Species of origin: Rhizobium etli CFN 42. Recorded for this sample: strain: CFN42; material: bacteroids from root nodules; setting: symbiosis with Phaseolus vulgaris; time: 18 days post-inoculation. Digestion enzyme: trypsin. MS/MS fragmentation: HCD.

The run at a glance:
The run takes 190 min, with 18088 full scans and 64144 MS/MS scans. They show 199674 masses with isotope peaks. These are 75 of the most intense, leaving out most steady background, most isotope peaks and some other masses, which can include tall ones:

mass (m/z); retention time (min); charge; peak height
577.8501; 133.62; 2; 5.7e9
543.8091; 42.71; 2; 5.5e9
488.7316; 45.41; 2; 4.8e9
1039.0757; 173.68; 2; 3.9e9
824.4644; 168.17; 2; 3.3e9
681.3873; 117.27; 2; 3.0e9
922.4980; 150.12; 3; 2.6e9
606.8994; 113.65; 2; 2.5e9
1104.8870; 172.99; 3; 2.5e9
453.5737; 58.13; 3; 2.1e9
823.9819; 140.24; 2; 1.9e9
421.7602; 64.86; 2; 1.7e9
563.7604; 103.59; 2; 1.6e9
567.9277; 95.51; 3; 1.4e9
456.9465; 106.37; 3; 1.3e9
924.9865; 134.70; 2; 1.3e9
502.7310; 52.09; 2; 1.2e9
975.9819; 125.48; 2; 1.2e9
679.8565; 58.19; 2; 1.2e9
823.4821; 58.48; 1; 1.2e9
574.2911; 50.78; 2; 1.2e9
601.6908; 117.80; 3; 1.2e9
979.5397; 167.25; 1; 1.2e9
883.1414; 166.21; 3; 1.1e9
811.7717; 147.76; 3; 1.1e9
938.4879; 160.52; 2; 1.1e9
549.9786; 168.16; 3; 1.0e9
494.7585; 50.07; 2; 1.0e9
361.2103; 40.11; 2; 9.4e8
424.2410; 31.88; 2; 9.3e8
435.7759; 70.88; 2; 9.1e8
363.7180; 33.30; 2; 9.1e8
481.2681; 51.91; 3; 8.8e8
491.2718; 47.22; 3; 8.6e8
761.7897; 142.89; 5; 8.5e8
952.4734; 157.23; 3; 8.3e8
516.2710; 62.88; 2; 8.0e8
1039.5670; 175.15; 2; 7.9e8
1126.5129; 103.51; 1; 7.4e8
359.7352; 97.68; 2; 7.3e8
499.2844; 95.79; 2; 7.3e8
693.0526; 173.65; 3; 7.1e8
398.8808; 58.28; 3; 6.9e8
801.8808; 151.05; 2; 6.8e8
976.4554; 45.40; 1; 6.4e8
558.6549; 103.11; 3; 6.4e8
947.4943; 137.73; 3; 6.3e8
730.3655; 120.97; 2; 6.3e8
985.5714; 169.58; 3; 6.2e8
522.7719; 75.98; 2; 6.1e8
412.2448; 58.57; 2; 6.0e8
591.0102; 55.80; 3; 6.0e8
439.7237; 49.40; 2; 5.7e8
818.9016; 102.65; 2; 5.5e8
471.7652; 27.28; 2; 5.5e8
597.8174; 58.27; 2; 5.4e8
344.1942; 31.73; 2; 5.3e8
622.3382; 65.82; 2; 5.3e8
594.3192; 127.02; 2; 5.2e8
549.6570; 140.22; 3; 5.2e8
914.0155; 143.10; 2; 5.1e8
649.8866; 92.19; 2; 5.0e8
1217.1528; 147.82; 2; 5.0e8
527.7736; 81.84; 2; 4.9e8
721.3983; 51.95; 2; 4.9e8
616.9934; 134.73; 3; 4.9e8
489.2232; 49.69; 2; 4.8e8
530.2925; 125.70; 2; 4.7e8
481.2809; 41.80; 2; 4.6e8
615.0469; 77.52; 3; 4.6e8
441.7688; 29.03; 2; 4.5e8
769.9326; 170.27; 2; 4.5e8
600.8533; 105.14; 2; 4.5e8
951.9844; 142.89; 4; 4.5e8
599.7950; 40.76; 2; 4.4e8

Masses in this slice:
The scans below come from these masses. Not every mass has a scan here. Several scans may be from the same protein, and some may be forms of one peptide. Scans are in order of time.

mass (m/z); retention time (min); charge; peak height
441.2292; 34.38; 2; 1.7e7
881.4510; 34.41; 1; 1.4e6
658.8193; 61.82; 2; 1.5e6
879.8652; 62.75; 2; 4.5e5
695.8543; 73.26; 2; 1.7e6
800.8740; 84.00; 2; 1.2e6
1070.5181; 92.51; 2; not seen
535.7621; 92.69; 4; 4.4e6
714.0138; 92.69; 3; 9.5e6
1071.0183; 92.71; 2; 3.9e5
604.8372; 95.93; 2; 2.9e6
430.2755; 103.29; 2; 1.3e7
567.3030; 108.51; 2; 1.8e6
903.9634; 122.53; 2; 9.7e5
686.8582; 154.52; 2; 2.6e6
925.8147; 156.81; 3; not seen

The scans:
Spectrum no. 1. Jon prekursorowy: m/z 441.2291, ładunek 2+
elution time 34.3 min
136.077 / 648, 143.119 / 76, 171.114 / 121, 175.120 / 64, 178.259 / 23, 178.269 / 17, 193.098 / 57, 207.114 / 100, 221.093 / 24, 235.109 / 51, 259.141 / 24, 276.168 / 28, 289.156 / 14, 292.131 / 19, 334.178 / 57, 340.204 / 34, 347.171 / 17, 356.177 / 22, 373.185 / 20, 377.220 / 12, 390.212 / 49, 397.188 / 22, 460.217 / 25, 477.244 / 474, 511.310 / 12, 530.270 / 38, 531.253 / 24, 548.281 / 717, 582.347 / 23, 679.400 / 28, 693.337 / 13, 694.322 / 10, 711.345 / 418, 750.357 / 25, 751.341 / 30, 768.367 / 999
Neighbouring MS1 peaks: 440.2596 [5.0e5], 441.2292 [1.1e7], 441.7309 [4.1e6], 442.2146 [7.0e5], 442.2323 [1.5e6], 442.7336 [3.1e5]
What it could be:
1) LGYASNTR | 99%
Ion assignments: 136.077 -> imm. Y; 143.119 -> a2; 171.114 -> b2; 175.120 -> y1; 193.098 -> internal-GY-CO; 207.114 -> internal-YA-CO; 221.093 -> internal-GY; 235.109 -> internal-YA; 259.141 -> y2-NH3; 276.168 -> y2; 292.131 -> internal-GYA; 334.178 -> b3; 347.171 -> y6-H2O++; 356.177 -> y6++; 373.185 -> y3-NH3; 390.212 -> y3; 460.217 -> y4-NH3; 477.244 -> y4; 530.270 -> y5-H2O; 531.253 -> y5-NH3; 548.281 -> y5; 693.337 -> y6-H2O; 694.322 -> y6-NH3; 711.345 -> y6; 750.357 -> y7-H2O; 751.341 -> y7-NH3; 768.367 -> y7

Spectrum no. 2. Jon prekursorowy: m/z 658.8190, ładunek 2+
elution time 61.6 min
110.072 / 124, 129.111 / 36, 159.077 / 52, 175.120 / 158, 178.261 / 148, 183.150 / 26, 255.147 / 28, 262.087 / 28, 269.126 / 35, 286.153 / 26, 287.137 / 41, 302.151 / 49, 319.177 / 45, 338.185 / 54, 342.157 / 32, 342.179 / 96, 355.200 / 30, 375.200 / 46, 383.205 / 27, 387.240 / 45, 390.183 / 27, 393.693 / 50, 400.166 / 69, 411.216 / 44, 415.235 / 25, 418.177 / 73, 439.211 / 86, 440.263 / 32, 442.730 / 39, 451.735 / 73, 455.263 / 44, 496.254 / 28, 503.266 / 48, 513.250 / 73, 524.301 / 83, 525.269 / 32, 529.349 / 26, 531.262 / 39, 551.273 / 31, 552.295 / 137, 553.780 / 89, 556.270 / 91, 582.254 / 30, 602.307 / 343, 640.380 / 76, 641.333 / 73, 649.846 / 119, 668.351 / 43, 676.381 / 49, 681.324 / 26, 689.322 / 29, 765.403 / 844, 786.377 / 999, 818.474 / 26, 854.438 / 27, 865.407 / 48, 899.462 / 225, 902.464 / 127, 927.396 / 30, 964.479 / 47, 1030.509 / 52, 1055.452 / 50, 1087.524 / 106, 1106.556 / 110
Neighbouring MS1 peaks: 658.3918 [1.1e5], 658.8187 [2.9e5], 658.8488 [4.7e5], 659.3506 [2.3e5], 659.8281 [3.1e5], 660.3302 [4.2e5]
What it could be:
1) TGAGMLPAQDAER | 99%
Ion assignments: 159.077 -> b2; 175.120 -> y1; 269.126 -> b4-H2O; 286.153 -> y2-H2O; 287.137 -> b4; 375.200 -> y3; 390.183 -> a5; 393.693 -> y7++; 400.166 -> b5-H2O; 418.177 -> b5; 503.266 -> a6; 513.250 -> b6-H2O; 531.262 -> b6; 689.322 -> y6; 786.377 -> y7; 899.462 -> y8; 1030.509 -> y9; 1087.524 -> y10
Likely co-fragmented peptide: LPGFHPGGNPAPR (2+), giving 415.235 -> b4; 440.263 -> y4; 552.295 -> b5; 668.351 -> y7; 765.403 -> y8; 902.464 -> y9; 1106.556 -> y11

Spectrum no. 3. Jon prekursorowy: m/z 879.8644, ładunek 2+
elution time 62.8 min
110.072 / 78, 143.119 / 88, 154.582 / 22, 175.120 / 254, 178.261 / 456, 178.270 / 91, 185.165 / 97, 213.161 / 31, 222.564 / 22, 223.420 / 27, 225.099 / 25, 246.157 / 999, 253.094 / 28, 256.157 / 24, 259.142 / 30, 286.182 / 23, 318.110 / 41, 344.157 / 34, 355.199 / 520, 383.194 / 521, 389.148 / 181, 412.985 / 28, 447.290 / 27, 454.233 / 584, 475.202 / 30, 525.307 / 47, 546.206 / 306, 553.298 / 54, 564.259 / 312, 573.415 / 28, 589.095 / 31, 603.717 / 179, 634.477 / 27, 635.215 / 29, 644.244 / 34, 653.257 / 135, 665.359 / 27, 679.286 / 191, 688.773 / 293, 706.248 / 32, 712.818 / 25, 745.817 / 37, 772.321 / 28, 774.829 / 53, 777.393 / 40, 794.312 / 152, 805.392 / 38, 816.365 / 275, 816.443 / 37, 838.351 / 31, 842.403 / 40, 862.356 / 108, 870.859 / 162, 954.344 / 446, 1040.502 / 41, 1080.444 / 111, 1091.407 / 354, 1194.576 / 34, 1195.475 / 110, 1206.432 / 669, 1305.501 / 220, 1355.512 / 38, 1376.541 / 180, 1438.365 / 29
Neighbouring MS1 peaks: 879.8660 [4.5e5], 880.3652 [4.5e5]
What it could be:
1) (pyro)-QTGIAVDHC(cam)DDC(cam)QTR | 99%
Ion assignments: 110.072 -> imm. H; 175.120 -> y1; 225.099 -> internal-DH-CO; 253.094 -> internal-DH; 259.142 -> y2-NH3; 355.199 -> a4; 383.194 -> b4; 454.233 -> b5; 525.307 -> a6; 546.206 -> y8++; 553.298 -> b6; 564.259 -> y4; 603.717 -> y9++; 644.244 -> y10-H2O++; 653.257 -> y10++; 679.286 -> y5; 688.773 -> y11++; 777.393 -> a8; 794.312 -> y6; 805.392 -> b8; 870.859 -> parent-H2O++; 954.344 -> y7; 1080.444 -> b10; 1091.407 -> y8; 1195.475 -> b11; 1206.432 -> y9; 1305.501 -> y10; 1355.512 -> b12; 1376.541 -> y11

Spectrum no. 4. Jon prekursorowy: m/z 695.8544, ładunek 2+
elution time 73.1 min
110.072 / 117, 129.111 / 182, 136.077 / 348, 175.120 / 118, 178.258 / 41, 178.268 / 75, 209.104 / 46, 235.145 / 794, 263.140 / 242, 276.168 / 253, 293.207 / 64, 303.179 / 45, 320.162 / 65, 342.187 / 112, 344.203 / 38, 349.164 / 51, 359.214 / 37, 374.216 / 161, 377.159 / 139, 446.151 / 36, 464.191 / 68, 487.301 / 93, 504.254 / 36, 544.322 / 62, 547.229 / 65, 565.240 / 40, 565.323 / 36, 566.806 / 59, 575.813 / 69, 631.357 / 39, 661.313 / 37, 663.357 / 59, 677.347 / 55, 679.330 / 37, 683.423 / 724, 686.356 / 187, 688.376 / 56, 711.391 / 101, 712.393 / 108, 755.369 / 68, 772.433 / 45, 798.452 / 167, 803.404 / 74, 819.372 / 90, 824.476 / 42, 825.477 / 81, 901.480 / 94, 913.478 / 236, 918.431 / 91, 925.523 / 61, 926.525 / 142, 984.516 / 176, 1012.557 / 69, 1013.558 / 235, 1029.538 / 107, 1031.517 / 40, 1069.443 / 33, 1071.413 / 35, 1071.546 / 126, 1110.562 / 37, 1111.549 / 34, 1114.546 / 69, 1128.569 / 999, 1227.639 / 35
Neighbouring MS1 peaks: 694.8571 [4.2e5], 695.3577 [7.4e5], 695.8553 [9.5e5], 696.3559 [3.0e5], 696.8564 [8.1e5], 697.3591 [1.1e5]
What it could be:
1) YVGSADDPVIAQR | 99%
Ion assignments: 136.077 -> imm. Y; 175.120 -> y1; 235.145 -> a2; 263.140 -> b2; 303.179 -> y2; 320.162 -> b3; 374.216 -> y3; 487.301 -> y4; 683.423 -> y6; 798.452 -> y7; 913.478 -> y8; 984.516 -> y9; 1071.546 -> y10; 1110.562 -> y11-H2O; 1111.549 -> y11-NH3; 1128.569 -> y11; 1227.639 -> y12

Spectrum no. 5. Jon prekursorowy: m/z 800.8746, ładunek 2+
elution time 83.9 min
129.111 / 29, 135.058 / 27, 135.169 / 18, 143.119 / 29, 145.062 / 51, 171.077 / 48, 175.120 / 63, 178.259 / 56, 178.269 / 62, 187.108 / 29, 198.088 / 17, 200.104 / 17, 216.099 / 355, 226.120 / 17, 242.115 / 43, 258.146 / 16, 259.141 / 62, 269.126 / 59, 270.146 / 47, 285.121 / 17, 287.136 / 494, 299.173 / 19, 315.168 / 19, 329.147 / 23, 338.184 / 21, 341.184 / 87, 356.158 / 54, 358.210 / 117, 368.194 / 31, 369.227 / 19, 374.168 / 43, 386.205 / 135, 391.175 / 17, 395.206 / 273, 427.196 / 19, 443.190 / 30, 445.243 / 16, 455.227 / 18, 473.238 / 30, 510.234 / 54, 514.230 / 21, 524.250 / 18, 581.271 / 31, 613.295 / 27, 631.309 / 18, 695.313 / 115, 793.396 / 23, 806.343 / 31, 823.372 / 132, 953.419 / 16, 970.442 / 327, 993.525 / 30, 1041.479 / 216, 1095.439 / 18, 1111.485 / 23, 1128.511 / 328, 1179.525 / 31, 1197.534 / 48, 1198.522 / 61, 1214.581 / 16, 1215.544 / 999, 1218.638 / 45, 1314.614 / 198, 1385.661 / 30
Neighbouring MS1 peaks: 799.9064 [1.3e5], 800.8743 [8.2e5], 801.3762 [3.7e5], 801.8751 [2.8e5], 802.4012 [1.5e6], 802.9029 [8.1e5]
What it could be:
1) SGAAVSSAFQNADGYR | 99%
Ion assignments: 145.062 -> b2; 175.120 -> y1; 187.108 -> internal-VS; 198.088 -> b3-H2O; 200.104 -> internal-GAA; 216.099 -> b3; 258.146 -> internal-AVS; 259.141 -> a4; 269.126 -> b4-H2O; 287.136 -> b4; 299.173 -> internal-GAAV; 338.184 -> y2; 358.210 -> a5; 368.194 -> b5-H2O; 386.205 -> b5; 395.206 -> y3; 445.243 -> a6; 455.227 -> b6-H2O; 473.238 -> b6; 510.234 -> y4; 581.271 -> y5; 613.295 -> b8-H2O; 631.309 -> b8; 695.313 -> y6; 806.343 -> y7-NH3; 823.372 -> y7; 953.419 -> y8-NH3; 970.442 -> y8; 1041.479 -> y9; 1111.485 -> y10-NH3; 1128.511 -> y10; 1197.534 -> y11-H2O; 1198.522 -> y11-NH3; 1215.544 -> y11; 1314.614 -> y12; 1385.661 -> y13

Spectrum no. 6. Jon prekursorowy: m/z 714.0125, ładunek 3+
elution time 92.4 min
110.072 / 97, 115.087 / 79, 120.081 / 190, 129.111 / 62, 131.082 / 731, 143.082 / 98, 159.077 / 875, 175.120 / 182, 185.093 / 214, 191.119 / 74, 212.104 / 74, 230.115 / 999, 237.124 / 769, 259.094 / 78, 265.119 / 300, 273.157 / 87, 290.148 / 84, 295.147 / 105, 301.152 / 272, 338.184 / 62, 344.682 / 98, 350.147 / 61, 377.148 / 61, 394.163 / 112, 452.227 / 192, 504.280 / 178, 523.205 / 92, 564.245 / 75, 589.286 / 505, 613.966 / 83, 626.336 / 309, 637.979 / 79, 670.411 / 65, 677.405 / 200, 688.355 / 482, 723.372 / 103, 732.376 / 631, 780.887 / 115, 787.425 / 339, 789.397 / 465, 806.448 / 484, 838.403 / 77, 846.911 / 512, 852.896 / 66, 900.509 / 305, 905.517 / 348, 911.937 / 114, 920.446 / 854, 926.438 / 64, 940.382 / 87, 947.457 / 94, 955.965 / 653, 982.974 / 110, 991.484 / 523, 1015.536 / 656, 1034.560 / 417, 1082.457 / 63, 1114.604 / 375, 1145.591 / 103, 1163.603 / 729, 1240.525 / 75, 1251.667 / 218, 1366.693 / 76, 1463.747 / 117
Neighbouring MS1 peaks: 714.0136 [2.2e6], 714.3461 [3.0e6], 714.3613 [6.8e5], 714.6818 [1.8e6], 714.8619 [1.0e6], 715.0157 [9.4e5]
What it could be:
1) SAAAFDNPDHVDIVVHNYR | 99%
Ion assignments: 110.072 -> imm. H; 115.087 -> internal-AA-CO; 120.081 -> imm. F; 131.082 -> a2; 143.082 -> internal-AA; 159.077 -> b2; 175.120 -> y1; 212.104 -> b3-H2O; 230.115 -> b3; 273.157 -> a4; 295.147 -> y4++; 301.152 -> b4; 338.184 -> y2; 344.682 -> y5++; 350.147 -> internal-PDH; 377.148 -> internal-FDN; 452.227 -> y3; 564.245 -> internal-PDHVD; 589.286 -> y4; 626.336 -> y10++; 688.355 -> y5; 723.372 -> y12-H2O++; 732.376 -> y12++; 780.887 -> y13-NH3++; 787.425 -> y6; 789.397 -> y13++; 838.403 -> y14-NH3++; 846.911 -> y14++; 900.509 -> y7; 911.937 -> y15-NH3++; 920.446 -> y15++; 947.457 -> y16-NH3++; 955.965 -> y16++; 982.974 -> y17-NH3++; 991.484 -> y17++; 1015.536 -> y8; 1114.604 -> y9; 1240.525 -> b12; 1251.667 -> y10; 1366.693 -> y11; 1463.747 -> y12

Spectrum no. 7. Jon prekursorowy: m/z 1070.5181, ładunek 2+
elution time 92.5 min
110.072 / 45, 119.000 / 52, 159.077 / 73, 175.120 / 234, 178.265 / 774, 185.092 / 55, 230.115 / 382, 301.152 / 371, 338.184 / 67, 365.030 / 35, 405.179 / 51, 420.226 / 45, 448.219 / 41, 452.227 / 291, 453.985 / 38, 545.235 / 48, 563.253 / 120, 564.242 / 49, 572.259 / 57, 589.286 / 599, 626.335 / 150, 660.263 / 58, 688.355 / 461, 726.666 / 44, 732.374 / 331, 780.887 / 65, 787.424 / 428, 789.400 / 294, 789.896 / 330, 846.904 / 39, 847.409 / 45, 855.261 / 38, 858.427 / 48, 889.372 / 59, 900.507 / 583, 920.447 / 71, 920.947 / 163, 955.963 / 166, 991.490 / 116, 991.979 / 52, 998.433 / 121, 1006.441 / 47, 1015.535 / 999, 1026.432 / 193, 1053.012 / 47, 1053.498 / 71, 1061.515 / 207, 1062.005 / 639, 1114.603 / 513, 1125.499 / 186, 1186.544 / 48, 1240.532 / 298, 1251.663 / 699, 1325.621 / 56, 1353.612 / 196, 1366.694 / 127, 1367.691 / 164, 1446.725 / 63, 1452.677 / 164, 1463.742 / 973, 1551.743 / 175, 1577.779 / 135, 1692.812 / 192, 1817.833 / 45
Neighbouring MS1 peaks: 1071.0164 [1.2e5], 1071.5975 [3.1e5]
The same neutral mass as scan 6, in a different charge state and at about the same time. Shared peaks include that scan's y11, y12, y12++, y13++, y14++, y15++, y16++ and y17++.
What it could be:
1) SAAAFDNPDHVDIVVHNYR | 99%
Ion assignments: 110.072 -> imm. H; 159.077 -> b2; 175.120 -> y1; 230.115 -> b3; 301.152 -> b4; 338.184 -> y2; 405.179 -> internal-AAFD; 420.226 -> a5; 448.219 -> b5; 452.227 -> y3; 545.235 -> b6-H2O; 563.253 -> b6; 564.242 -> internal-PDHVD; 572.259 -> y4-NH3; 589.286 -> y4; 626.335 -> y10++; 660.263 -> b7-NH3; 688.355 -> y5; 732.374 -> y12++; 780.887 -> y13-NH3++; 787.424 -> y6; 789.400 -> y13++; 789.896 -> y13++ M+1; 846.904 -> y14++; 847.409 -> y14++ M+1; 889.372 -> b9; 900.507 -> y7; 920.447 -> y15++; 955.963 -> y16++; 991.490 -> y17++; 998.433 -> a10; 1015.535 -> y8; 1026.432 -> b10; 1061.515 -> parent-H2O++; 1062.005 -> parent-NH3++; 1114.603 -> y9; 1125.499 -> b11; 1240.532 -> b12; 1251.663 -> y10; 1325.621 -> a13; 1353.612 -> b13; 1366.694 -> y11; 1367.691 -> y11 M+1; 1446.725 -> y12-NH3; 1452.677 -> b14; 1463.742 -> y12; 1551.743 -> b15; 1577.779 -> y13; 1692.812 -> y14

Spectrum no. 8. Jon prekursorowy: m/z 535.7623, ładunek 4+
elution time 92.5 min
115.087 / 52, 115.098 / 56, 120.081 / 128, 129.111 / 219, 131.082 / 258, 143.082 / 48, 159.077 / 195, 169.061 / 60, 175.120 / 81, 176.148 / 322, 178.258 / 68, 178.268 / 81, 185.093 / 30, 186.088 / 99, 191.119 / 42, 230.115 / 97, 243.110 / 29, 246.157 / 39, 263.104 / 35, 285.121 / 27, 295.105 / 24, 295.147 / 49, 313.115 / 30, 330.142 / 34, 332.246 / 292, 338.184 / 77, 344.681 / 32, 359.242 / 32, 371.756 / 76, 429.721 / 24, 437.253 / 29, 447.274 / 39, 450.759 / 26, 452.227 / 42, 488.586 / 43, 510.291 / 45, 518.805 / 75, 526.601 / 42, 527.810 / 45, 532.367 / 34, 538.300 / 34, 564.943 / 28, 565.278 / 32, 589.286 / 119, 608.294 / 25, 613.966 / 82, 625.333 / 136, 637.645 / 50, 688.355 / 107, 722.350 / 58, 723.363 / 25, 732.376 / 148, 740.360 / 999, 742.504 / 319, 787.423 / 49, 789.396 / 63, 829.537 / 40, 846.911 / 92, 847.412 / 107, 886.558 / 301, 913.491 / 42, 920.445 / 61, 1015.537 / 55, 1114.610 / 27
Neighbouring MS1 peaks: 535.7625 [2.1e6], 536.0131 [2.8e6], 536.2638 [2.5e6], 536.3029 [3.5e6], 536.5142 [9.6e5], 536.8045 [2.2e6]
The same neutral mass as scan 7, at another charge and at about the same time. Shared peaks include that scan's y5, y6, y8, y9, y12++, y13++, y14++ and y15++.
What it could be:
1) SAAAFDNPDHVDIVVHNYR | 99%
Ion assignments: 120.081 -> imm. F; 131.082 -> a2; 159.077 -> b2; 175.120 -> y1; 230.115 -> b3; 295.147 -> y4++; 338.184 -> y2; 344.681 -> y5++; 450.759 -> y7++; 452.227 -> y3; 488.586 -> y12+++; 526.601 -> y13+++; 564.943 -> y14+++; 565.278 -> y14+++ M+1; 589.286 -> y4; 613.966 -> y15+++; 637.645 -> y16+++; 688.355 -> y5; 732.376 -> y12++; 787.423 -> y6; 789.396 -> y13++; 846.911 -> y14++; 847.412 -> y14++ M+1; 920.445 -> y15++; 1015.537 -> y8; 1114.610 -> y9

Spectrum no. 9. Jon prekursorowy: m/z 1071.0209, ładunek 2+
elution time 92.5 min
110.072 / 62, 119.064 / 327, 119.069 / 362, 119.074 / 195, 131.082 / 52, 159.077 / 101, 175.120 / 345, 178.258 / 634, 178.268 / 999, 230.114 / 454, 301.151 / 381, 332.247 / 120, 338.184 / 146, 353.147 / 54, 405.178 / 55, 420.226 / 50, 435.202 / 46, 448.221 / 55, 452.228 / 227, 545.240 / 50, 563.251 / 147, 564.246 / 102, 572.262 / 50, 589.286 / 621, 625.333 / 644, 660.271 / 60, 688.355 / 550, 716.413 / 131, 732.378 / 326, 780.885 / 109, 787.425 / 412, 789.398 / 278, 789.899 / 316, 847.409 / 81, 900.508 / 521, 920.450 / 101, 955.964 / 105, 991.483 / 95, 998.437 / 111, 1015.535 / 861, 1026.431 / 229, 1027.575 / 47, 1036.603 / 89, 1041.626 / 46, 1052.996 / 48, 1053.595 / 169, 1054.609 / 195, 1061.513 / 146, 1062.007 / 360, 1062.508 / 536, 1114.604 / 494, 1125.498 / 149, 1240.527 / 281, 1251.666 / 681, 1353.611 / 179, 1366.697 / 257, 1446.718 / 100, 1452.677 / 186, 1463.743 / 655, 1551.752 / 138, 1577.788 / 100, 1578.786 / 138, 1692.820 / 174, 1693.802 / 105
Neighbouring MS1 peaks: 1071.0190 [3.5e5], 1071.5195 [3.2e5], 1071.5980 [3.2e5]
What it could be:
1) SAAAFDNPDHVDIVVHNYR with an M+1 precursor | 99%
Ion assignments: 110.072 -> imm. H; 131.082 -> a2; 159.077 -> b2; 175.120 -> y1; 230.114 -> b3; 301.151 -> b4; 338.184 -> y2; 405.178 -> internal-AAFD; 420.226 -> a5; 435.202 -> y3-NH3; 448.221 -> b5; 452.228 -> y3; 545.240 -> b6-H2O; 563.251 -> b6; 564.246 -> internal-PDHVD; 572.262 -> y4-NH3; 589.286 -> y4; 660.271 -> b7-NH3; 688.355 -> y5; 732.378 -> y12++; 780.885 -> y13-NH3++; 787.425 -> y6; 789.398 -> y13++; 789.899 -> y13++ M+1; 900.508 -> y7; 920.450 -> y15++; 955.964 -> y16++; 991.483 -> y17++; 998.437 -> a10; 1015.535 -> y8; 1026.431 -> b10; 1061.513 -> parent-H2O++; 1062.007 -> parent-NH3++; 1062.508 -> parent-NH3++ M+1; 1114.604 -> y9; 1125.498 -> b11; 1240.527 -> b12; 1251.666 -> y10; 1353.611 -> b13; 1366.697 -> y11; 1446.718 -> y12-NH3; 1452.677 -> b14; 1463.743 -> y12; 1551.752 -> b15; 1577.788 -> y13; 1578.786 -> y13 M+1; 1692.820 -> y14

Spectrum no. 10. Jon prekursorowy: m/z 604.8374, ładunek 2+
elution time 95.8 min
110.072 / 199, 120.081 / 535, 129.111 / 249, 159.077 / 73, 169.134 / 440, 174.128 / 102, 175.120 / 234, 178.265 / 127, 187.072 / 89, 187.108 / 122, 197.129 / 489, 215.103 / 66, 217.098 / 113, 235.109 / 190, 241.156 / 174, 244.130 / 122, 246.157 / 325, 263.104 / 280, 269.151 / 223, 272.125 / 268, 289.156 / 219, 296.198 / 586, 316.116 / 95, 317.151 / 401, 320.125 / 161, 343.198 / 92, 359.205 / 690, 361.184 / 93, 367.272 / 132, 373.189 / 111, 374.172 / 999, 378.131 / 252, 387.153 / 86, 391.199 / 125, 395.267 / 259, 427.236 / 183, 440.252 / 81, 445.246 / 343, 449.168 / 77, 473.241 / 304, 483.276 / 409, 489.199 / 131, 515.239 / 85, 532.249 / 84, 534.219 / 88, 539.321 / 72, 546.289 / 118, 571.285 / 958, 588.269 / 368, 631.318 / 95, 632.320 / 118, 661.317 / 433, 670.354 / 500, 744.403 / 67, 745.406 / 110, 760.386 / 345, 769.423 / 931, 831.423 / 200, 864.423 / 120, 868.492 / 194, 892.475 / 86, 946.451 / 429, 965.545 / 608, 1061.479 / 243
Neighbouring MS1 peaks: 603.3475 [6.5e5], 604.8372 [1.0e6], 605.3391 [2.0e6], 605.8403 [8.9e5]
What it could be:
1) SGVPVVVPDPSR | 99%
Ion assignments: 175.120 -> y1; 244.130 -> b3; 296.198 -> internal-VPV; 359.205 -> y3; 395.267 -> internal-VPVV; 440.252 -> b5; 483.276 -> y9++; 539.321 -> b6; 571.285 -> y5; 670.354 -> y6; 769.423 -> y7; 868.492 -> y8; 965.545 -> y9
Likely co-fragmented peptide: FDDAVDELER (2+), giving 263.104 -> b2; 378.131 -> b3; 449.168 -> b4; 546.289 -> y4; 661.317 -> y5; 760.386 -> y6; 831.423 -> y7; 946.451 -> y8; 1061.479 -> y9

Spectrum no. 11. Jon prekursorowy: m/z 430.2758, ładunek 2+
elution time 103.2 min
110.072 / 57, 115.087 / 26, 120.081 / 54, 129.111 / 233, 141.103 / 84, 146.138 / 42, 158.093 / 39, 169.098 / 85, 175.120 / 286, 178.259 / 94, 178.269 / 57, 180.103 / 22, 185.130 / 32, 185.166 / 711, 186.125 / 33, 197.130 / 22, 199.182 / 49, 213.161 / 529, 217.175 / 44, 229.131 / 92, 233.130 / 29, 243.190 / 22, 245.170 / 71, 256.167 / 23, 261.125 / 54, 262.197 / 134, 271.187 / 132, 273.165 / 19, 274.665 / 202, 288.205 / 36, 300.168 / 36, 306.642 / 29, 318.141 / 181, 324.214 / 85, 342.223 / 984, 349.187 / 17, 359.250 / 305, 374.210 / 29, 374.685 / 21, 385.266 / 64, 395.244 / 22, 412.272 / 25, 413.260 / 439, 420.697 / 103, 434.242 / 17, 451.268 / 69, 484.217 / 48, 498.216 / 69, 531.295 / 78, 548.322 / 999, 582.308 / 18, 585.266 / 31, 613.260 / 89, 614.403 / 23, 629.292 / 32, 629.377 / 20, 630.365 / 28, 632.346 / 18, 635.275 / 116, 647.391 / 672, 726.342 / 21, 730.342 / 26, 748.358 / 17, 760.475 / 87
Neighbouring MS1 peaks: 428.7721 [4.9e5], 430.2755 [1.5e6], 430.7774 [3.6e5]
What it could be:
1) VIVPYLR | 99%
Ion assignments: 158.093 -> y1-NH3; 175.120 -> y1; 185.166 -> a2; 197.130 -> internal-VP; 213.161 -> b2; 233.130 -> internal-PY-CO; 261.125 -> internal-PY; 274.665 -> y4++; 288.205 -> y2; 374.210 -> internal-PYL; 434.242 -> y3-NH3; 451.268 -> y3; 531.295 -> y4-NH3; 548.322 -> y4; 630.365 -> y5-NH3; 647.391 -> y5; 760.475 -> y6

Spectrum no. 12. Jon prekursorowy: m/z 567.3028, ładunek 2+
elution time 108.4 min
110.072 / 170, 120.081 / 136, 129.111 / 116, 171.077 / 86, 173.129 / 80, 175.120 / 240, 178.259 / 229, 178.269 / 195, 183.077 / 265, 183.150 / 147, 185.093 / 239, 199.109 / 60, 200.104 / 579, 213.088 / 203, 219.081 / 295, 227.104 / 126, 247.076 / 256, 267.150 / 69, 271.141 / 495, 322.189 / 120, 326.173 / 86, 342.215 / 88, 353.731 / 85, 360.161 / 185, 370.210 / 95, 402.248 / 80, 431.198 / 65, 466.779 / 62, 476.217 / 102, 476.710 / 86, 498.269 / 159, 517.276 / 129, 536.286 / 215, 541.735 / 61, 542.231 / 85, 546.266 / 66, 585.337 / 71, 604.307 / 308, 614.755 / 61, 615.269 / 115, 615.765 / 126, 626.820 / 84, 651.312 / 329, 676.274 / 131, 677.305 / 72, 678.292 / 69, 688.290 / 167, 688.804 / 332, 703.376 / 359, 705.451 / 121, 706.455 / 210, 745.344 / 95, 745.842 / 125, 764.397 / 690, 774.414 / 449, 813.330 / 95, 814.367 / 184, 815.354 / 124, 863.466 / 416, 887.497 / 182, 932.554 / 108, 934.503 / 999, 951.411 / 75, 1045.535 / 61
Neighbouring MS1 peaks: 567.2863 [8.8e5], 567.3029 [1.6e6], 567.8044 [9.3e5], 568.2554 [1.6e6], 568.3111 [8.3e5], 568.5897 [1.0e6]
What it could be:
1) AQAVIDVDRF | 99%
Ion assignments: 120.081 -> imm. F; 183.077 -> b2-NH3; 200.104 -> b2; 271.141 -> b3; 322.189 -> y2; 342.215 -> a4; 370.210 -> b4; 536.286 -> y4; 651.312 -> y5; 764.397 -> y6; 863.466 -> y7; 934.503 -> y8; 1045.535 -> y9-NH3

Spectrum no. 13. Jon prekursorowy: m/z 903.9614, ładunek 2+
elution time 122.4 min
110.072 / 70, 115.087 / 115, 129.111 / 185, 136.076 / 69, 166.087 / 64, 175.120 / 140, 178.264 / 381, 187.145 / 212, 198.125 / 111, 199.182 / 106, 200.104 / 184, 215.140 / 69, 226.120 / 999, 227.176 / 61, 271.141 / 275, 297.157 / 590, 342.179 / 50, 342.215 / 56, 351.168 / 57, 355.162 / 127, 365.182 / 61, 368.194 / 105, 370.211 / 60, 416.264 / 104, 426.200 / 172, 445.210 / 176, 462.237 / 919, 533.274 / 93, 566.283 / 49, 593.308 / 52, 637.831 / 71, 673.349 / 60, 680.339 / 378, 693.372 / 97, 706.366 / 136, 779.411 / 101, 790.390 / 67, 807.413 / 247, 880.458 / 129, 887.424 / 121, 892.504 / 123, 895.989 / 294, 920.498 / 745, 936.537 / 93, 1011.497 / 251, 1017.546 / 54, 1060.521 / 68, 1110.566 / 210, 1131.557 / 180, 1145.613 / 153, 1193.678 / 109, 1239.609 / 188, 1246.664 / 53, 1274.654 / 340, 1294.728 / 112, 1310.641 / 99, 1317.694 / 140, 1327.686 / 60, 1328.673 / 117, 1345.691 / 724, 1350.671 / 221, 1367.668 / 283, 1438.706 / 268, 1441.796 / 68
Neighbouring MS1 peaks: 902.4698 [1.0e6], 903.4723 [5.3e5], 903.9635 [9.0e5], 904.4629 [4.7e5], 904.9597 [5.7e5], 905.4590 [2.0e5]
What it could be:
1) TIGGGIGHNLPQEAPQAF | 99%
Ion assignments: 110.072 -> imm. H; 166.087 -> y1; 187.145 -> a2; 215.140 -> b2; 297.157 -> internal-APQ; 355.162 -> internal-PQE; 365.182 -> y3; 368.194 -> b5-H2O; 426.200 -> internal-PQEA; 445.210 -> y4-NH3; 462.237 -> y4; 533.274 -> y5; 637.831 -> b13++; 673.349 -> b14++; 693.372 -> b8; 790.390 -> b9-NH3; 807.413 -> b9; 887.424 -> y8; 892.504 -> a10; 920.498 -> b10; 1017.546 -> b11; 1145.613 -> b12; 1246.664 -> a13; 1274.654 -> b13; 1317.694 -> a14; 1327.686 -> b14-H2O; 1328.673 -> b14-NH3; 1345.691 -> b14

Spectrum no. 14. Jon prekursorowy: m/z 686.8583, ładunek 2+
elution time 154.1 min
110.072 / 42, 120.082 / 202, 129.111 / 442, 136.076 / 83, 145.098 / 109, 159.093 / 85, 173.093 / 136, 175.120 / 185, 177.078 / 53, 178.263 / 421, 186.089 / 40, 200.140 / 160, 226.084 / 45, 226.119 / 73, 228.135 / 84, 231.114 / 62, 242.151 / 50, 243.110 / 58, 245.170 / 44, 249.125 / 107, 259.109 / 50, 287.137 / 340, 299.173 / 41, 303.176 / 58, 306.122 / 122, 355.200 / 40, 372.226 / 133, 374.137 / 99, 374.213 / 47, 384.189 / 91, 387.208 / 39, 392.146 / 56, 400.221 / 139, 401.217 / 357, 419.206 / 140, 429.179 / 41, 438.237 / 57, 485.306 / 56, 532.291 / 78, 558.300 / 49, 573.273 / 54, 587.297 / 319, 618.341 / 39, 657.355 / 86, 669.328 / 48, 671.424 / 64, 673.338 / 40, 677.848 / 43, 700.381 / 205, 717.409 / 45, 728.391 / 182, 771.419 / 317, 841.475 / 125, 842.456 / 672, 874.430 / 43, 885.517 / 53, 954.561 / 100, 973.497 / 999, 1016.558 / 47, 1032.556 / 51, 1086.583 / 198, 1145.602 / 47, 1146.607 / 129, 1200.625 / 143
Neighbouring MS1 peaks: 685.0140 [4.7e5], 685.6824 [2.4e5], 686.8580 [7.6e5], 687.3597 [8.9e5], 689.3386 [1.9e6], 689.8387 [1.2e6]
What it could be:
1) TANIMAALWPER | 99%
Ion assignments: 145.098 -> a2; 159.093 -> imm. W; 173.093 -> b2; 175.120 -> y1; 186.089 -> internal-AN; 200.140 -> internal-NI-CO; 228.135 -> internal-NI; 287.137 -> b3; 299.173 -> internal-ANI; 372.226 -> a4; 384.189 -> y3-NH3; 387.208 -> internal-IMAA; 400.221 -> b4; 401.217 -> y3; 587.297 -> y4; 673.338 -> b7; 677.848 -> parent-H2O++; 700.381 -> y5; 771.419 -> y6; 842.456 -> y7; 973.497 -> y8; 1086.583 -> y9; 1200.625 -> y10

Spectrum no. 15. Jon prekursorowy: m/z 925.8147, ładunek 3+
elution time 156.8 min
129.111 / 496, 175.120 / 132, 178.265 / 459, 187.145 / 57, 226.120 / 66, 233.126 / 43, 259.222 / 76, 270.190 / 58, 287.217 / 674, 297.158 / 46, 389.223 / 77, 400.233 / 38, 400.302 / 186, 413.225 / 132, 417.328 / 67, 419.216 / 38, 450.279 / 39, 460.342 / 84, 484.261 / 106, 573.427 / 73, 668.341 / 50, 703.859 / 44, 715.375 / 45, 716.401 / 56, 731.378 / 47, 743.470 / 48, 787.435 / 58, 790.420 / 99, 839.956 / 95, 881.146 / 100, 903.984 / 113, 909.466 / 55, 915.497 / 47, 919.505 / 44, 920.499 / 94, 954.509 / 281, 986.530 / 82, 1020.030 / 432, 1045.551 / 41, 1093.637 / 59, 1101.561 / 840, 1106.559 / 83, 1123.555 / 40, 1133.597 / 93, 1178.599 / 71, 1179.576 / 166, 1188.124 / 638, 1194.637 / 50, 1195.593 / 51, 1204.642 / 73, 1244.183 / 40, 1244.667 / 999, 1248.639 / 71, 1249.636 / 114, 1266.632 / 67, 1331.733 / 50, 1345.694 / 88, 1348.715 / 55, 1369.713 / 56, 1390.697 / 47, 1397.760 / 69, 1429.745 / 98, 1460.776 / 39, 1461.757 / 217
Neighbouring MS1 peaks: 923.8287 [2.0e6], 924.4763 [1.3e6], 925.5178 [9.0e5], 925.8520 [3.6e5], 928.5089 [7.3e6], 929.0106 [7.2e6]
What it could be:
1) TIGGGIGHNLPQEAPQAFAQAVIDVDR with an M+1 precursor | 90%
Ion assignments: 175.120 -> y1; 187.145 -> a2; 715.375 -> y13++; 716.401 -> y6; 787.435 -> y7; 915.497 -> y8; 920.499 -> b10; 986.530 -> y9; 1101.561 -> y20-NH3++; 1133.597 -> y10; 1204.642 -> y11; 1345.694 -> b14; 1429.745 -> y13

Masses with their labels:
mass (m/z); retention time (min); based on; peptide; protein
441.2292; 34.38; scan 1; LGYASNTR; Probable epoxide hydrolase protein (Q2K7J4)
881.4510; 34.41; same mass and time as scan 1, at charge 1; LGYASNTR; Probable epoxide hydrolase protein (Q2K7J4)
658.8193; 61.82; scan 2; TGAGMLPAQDAER; Hypothetical conserved protein (Q8KKU1)
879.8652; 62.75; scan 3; (pyro)-QTGIAVDHC(cam)DDC(cam)QTR; Nitrogen fixation protein (Q8KLE6)
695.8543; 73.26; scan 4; YVGSADDPVIAQR; Hypothetical conserved protein (Q8KKU1)
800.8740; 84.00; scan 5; SGAAVSSAFQNADGYR; Hypothetical conserved protein (Q8KKU1)
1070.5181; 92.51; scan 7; SAAAFDNPDHVDIVVHNYR; Probable epoxide hydrolase protein (Q2K7J4)
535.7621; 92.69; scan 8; SAAAFDNPDHVDIVVHNYR; Probable epoxide hydrolase protein (Q2K7J4)
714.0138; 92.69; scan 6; SAAAFDNPDHVDIVVHNYR; Probable epoxide hydrolase protein (Q2K7J4)
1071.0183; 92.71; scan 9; SAAAFDNPDHVDIVVHNYR with an M+1 precursor; Probable epoxide hydrolase protein (Q2K7J4)
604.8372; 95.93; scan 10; SGVPVVVPDPSR; Hypothetical conserved protein (Q8KKU1)
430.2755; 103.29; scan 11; VIVPYLR; Probable epoxide hydrolase protein (Q2K7J4)
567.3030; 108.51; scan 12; AQAVIDVDRF; Probable epoxide hydrolase protein (Q2K7J4)
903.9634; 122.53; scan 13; TIGGGIGHNLPQEAPQAF; Probable epoxide hydrolase protein (Q2K7J4)
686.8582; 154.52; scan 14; TANIMAALWPER; Probable epoxide hydrolase protein (Q2K7J4)
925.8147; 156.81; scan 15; TIGGGIGHNLPQEAPQAFAQAVIDVDR with an M+1 precursor; Probable epoxide hydrolase protein (Q2K7J4)

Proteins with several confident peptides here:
- Scans 1, 6, 7, 8, 9, 11, 12, 13, 14 and 15: 7 peptides of Probable epoxide hydrolase protein (RHE_CH02414, Q2K7J4). These scans cover residues 107-113, 161-172, 215-222, 246-264 and 323-350 of its 350 residues.
- Scans 2, 4, 5 and 10: 4 peptides of Hypothetical conserved protein (RHE_PD00014, Q8KKU1). These scans cover residues 60-72, 189-204, 254-265 and 330-342 of its 364 residues.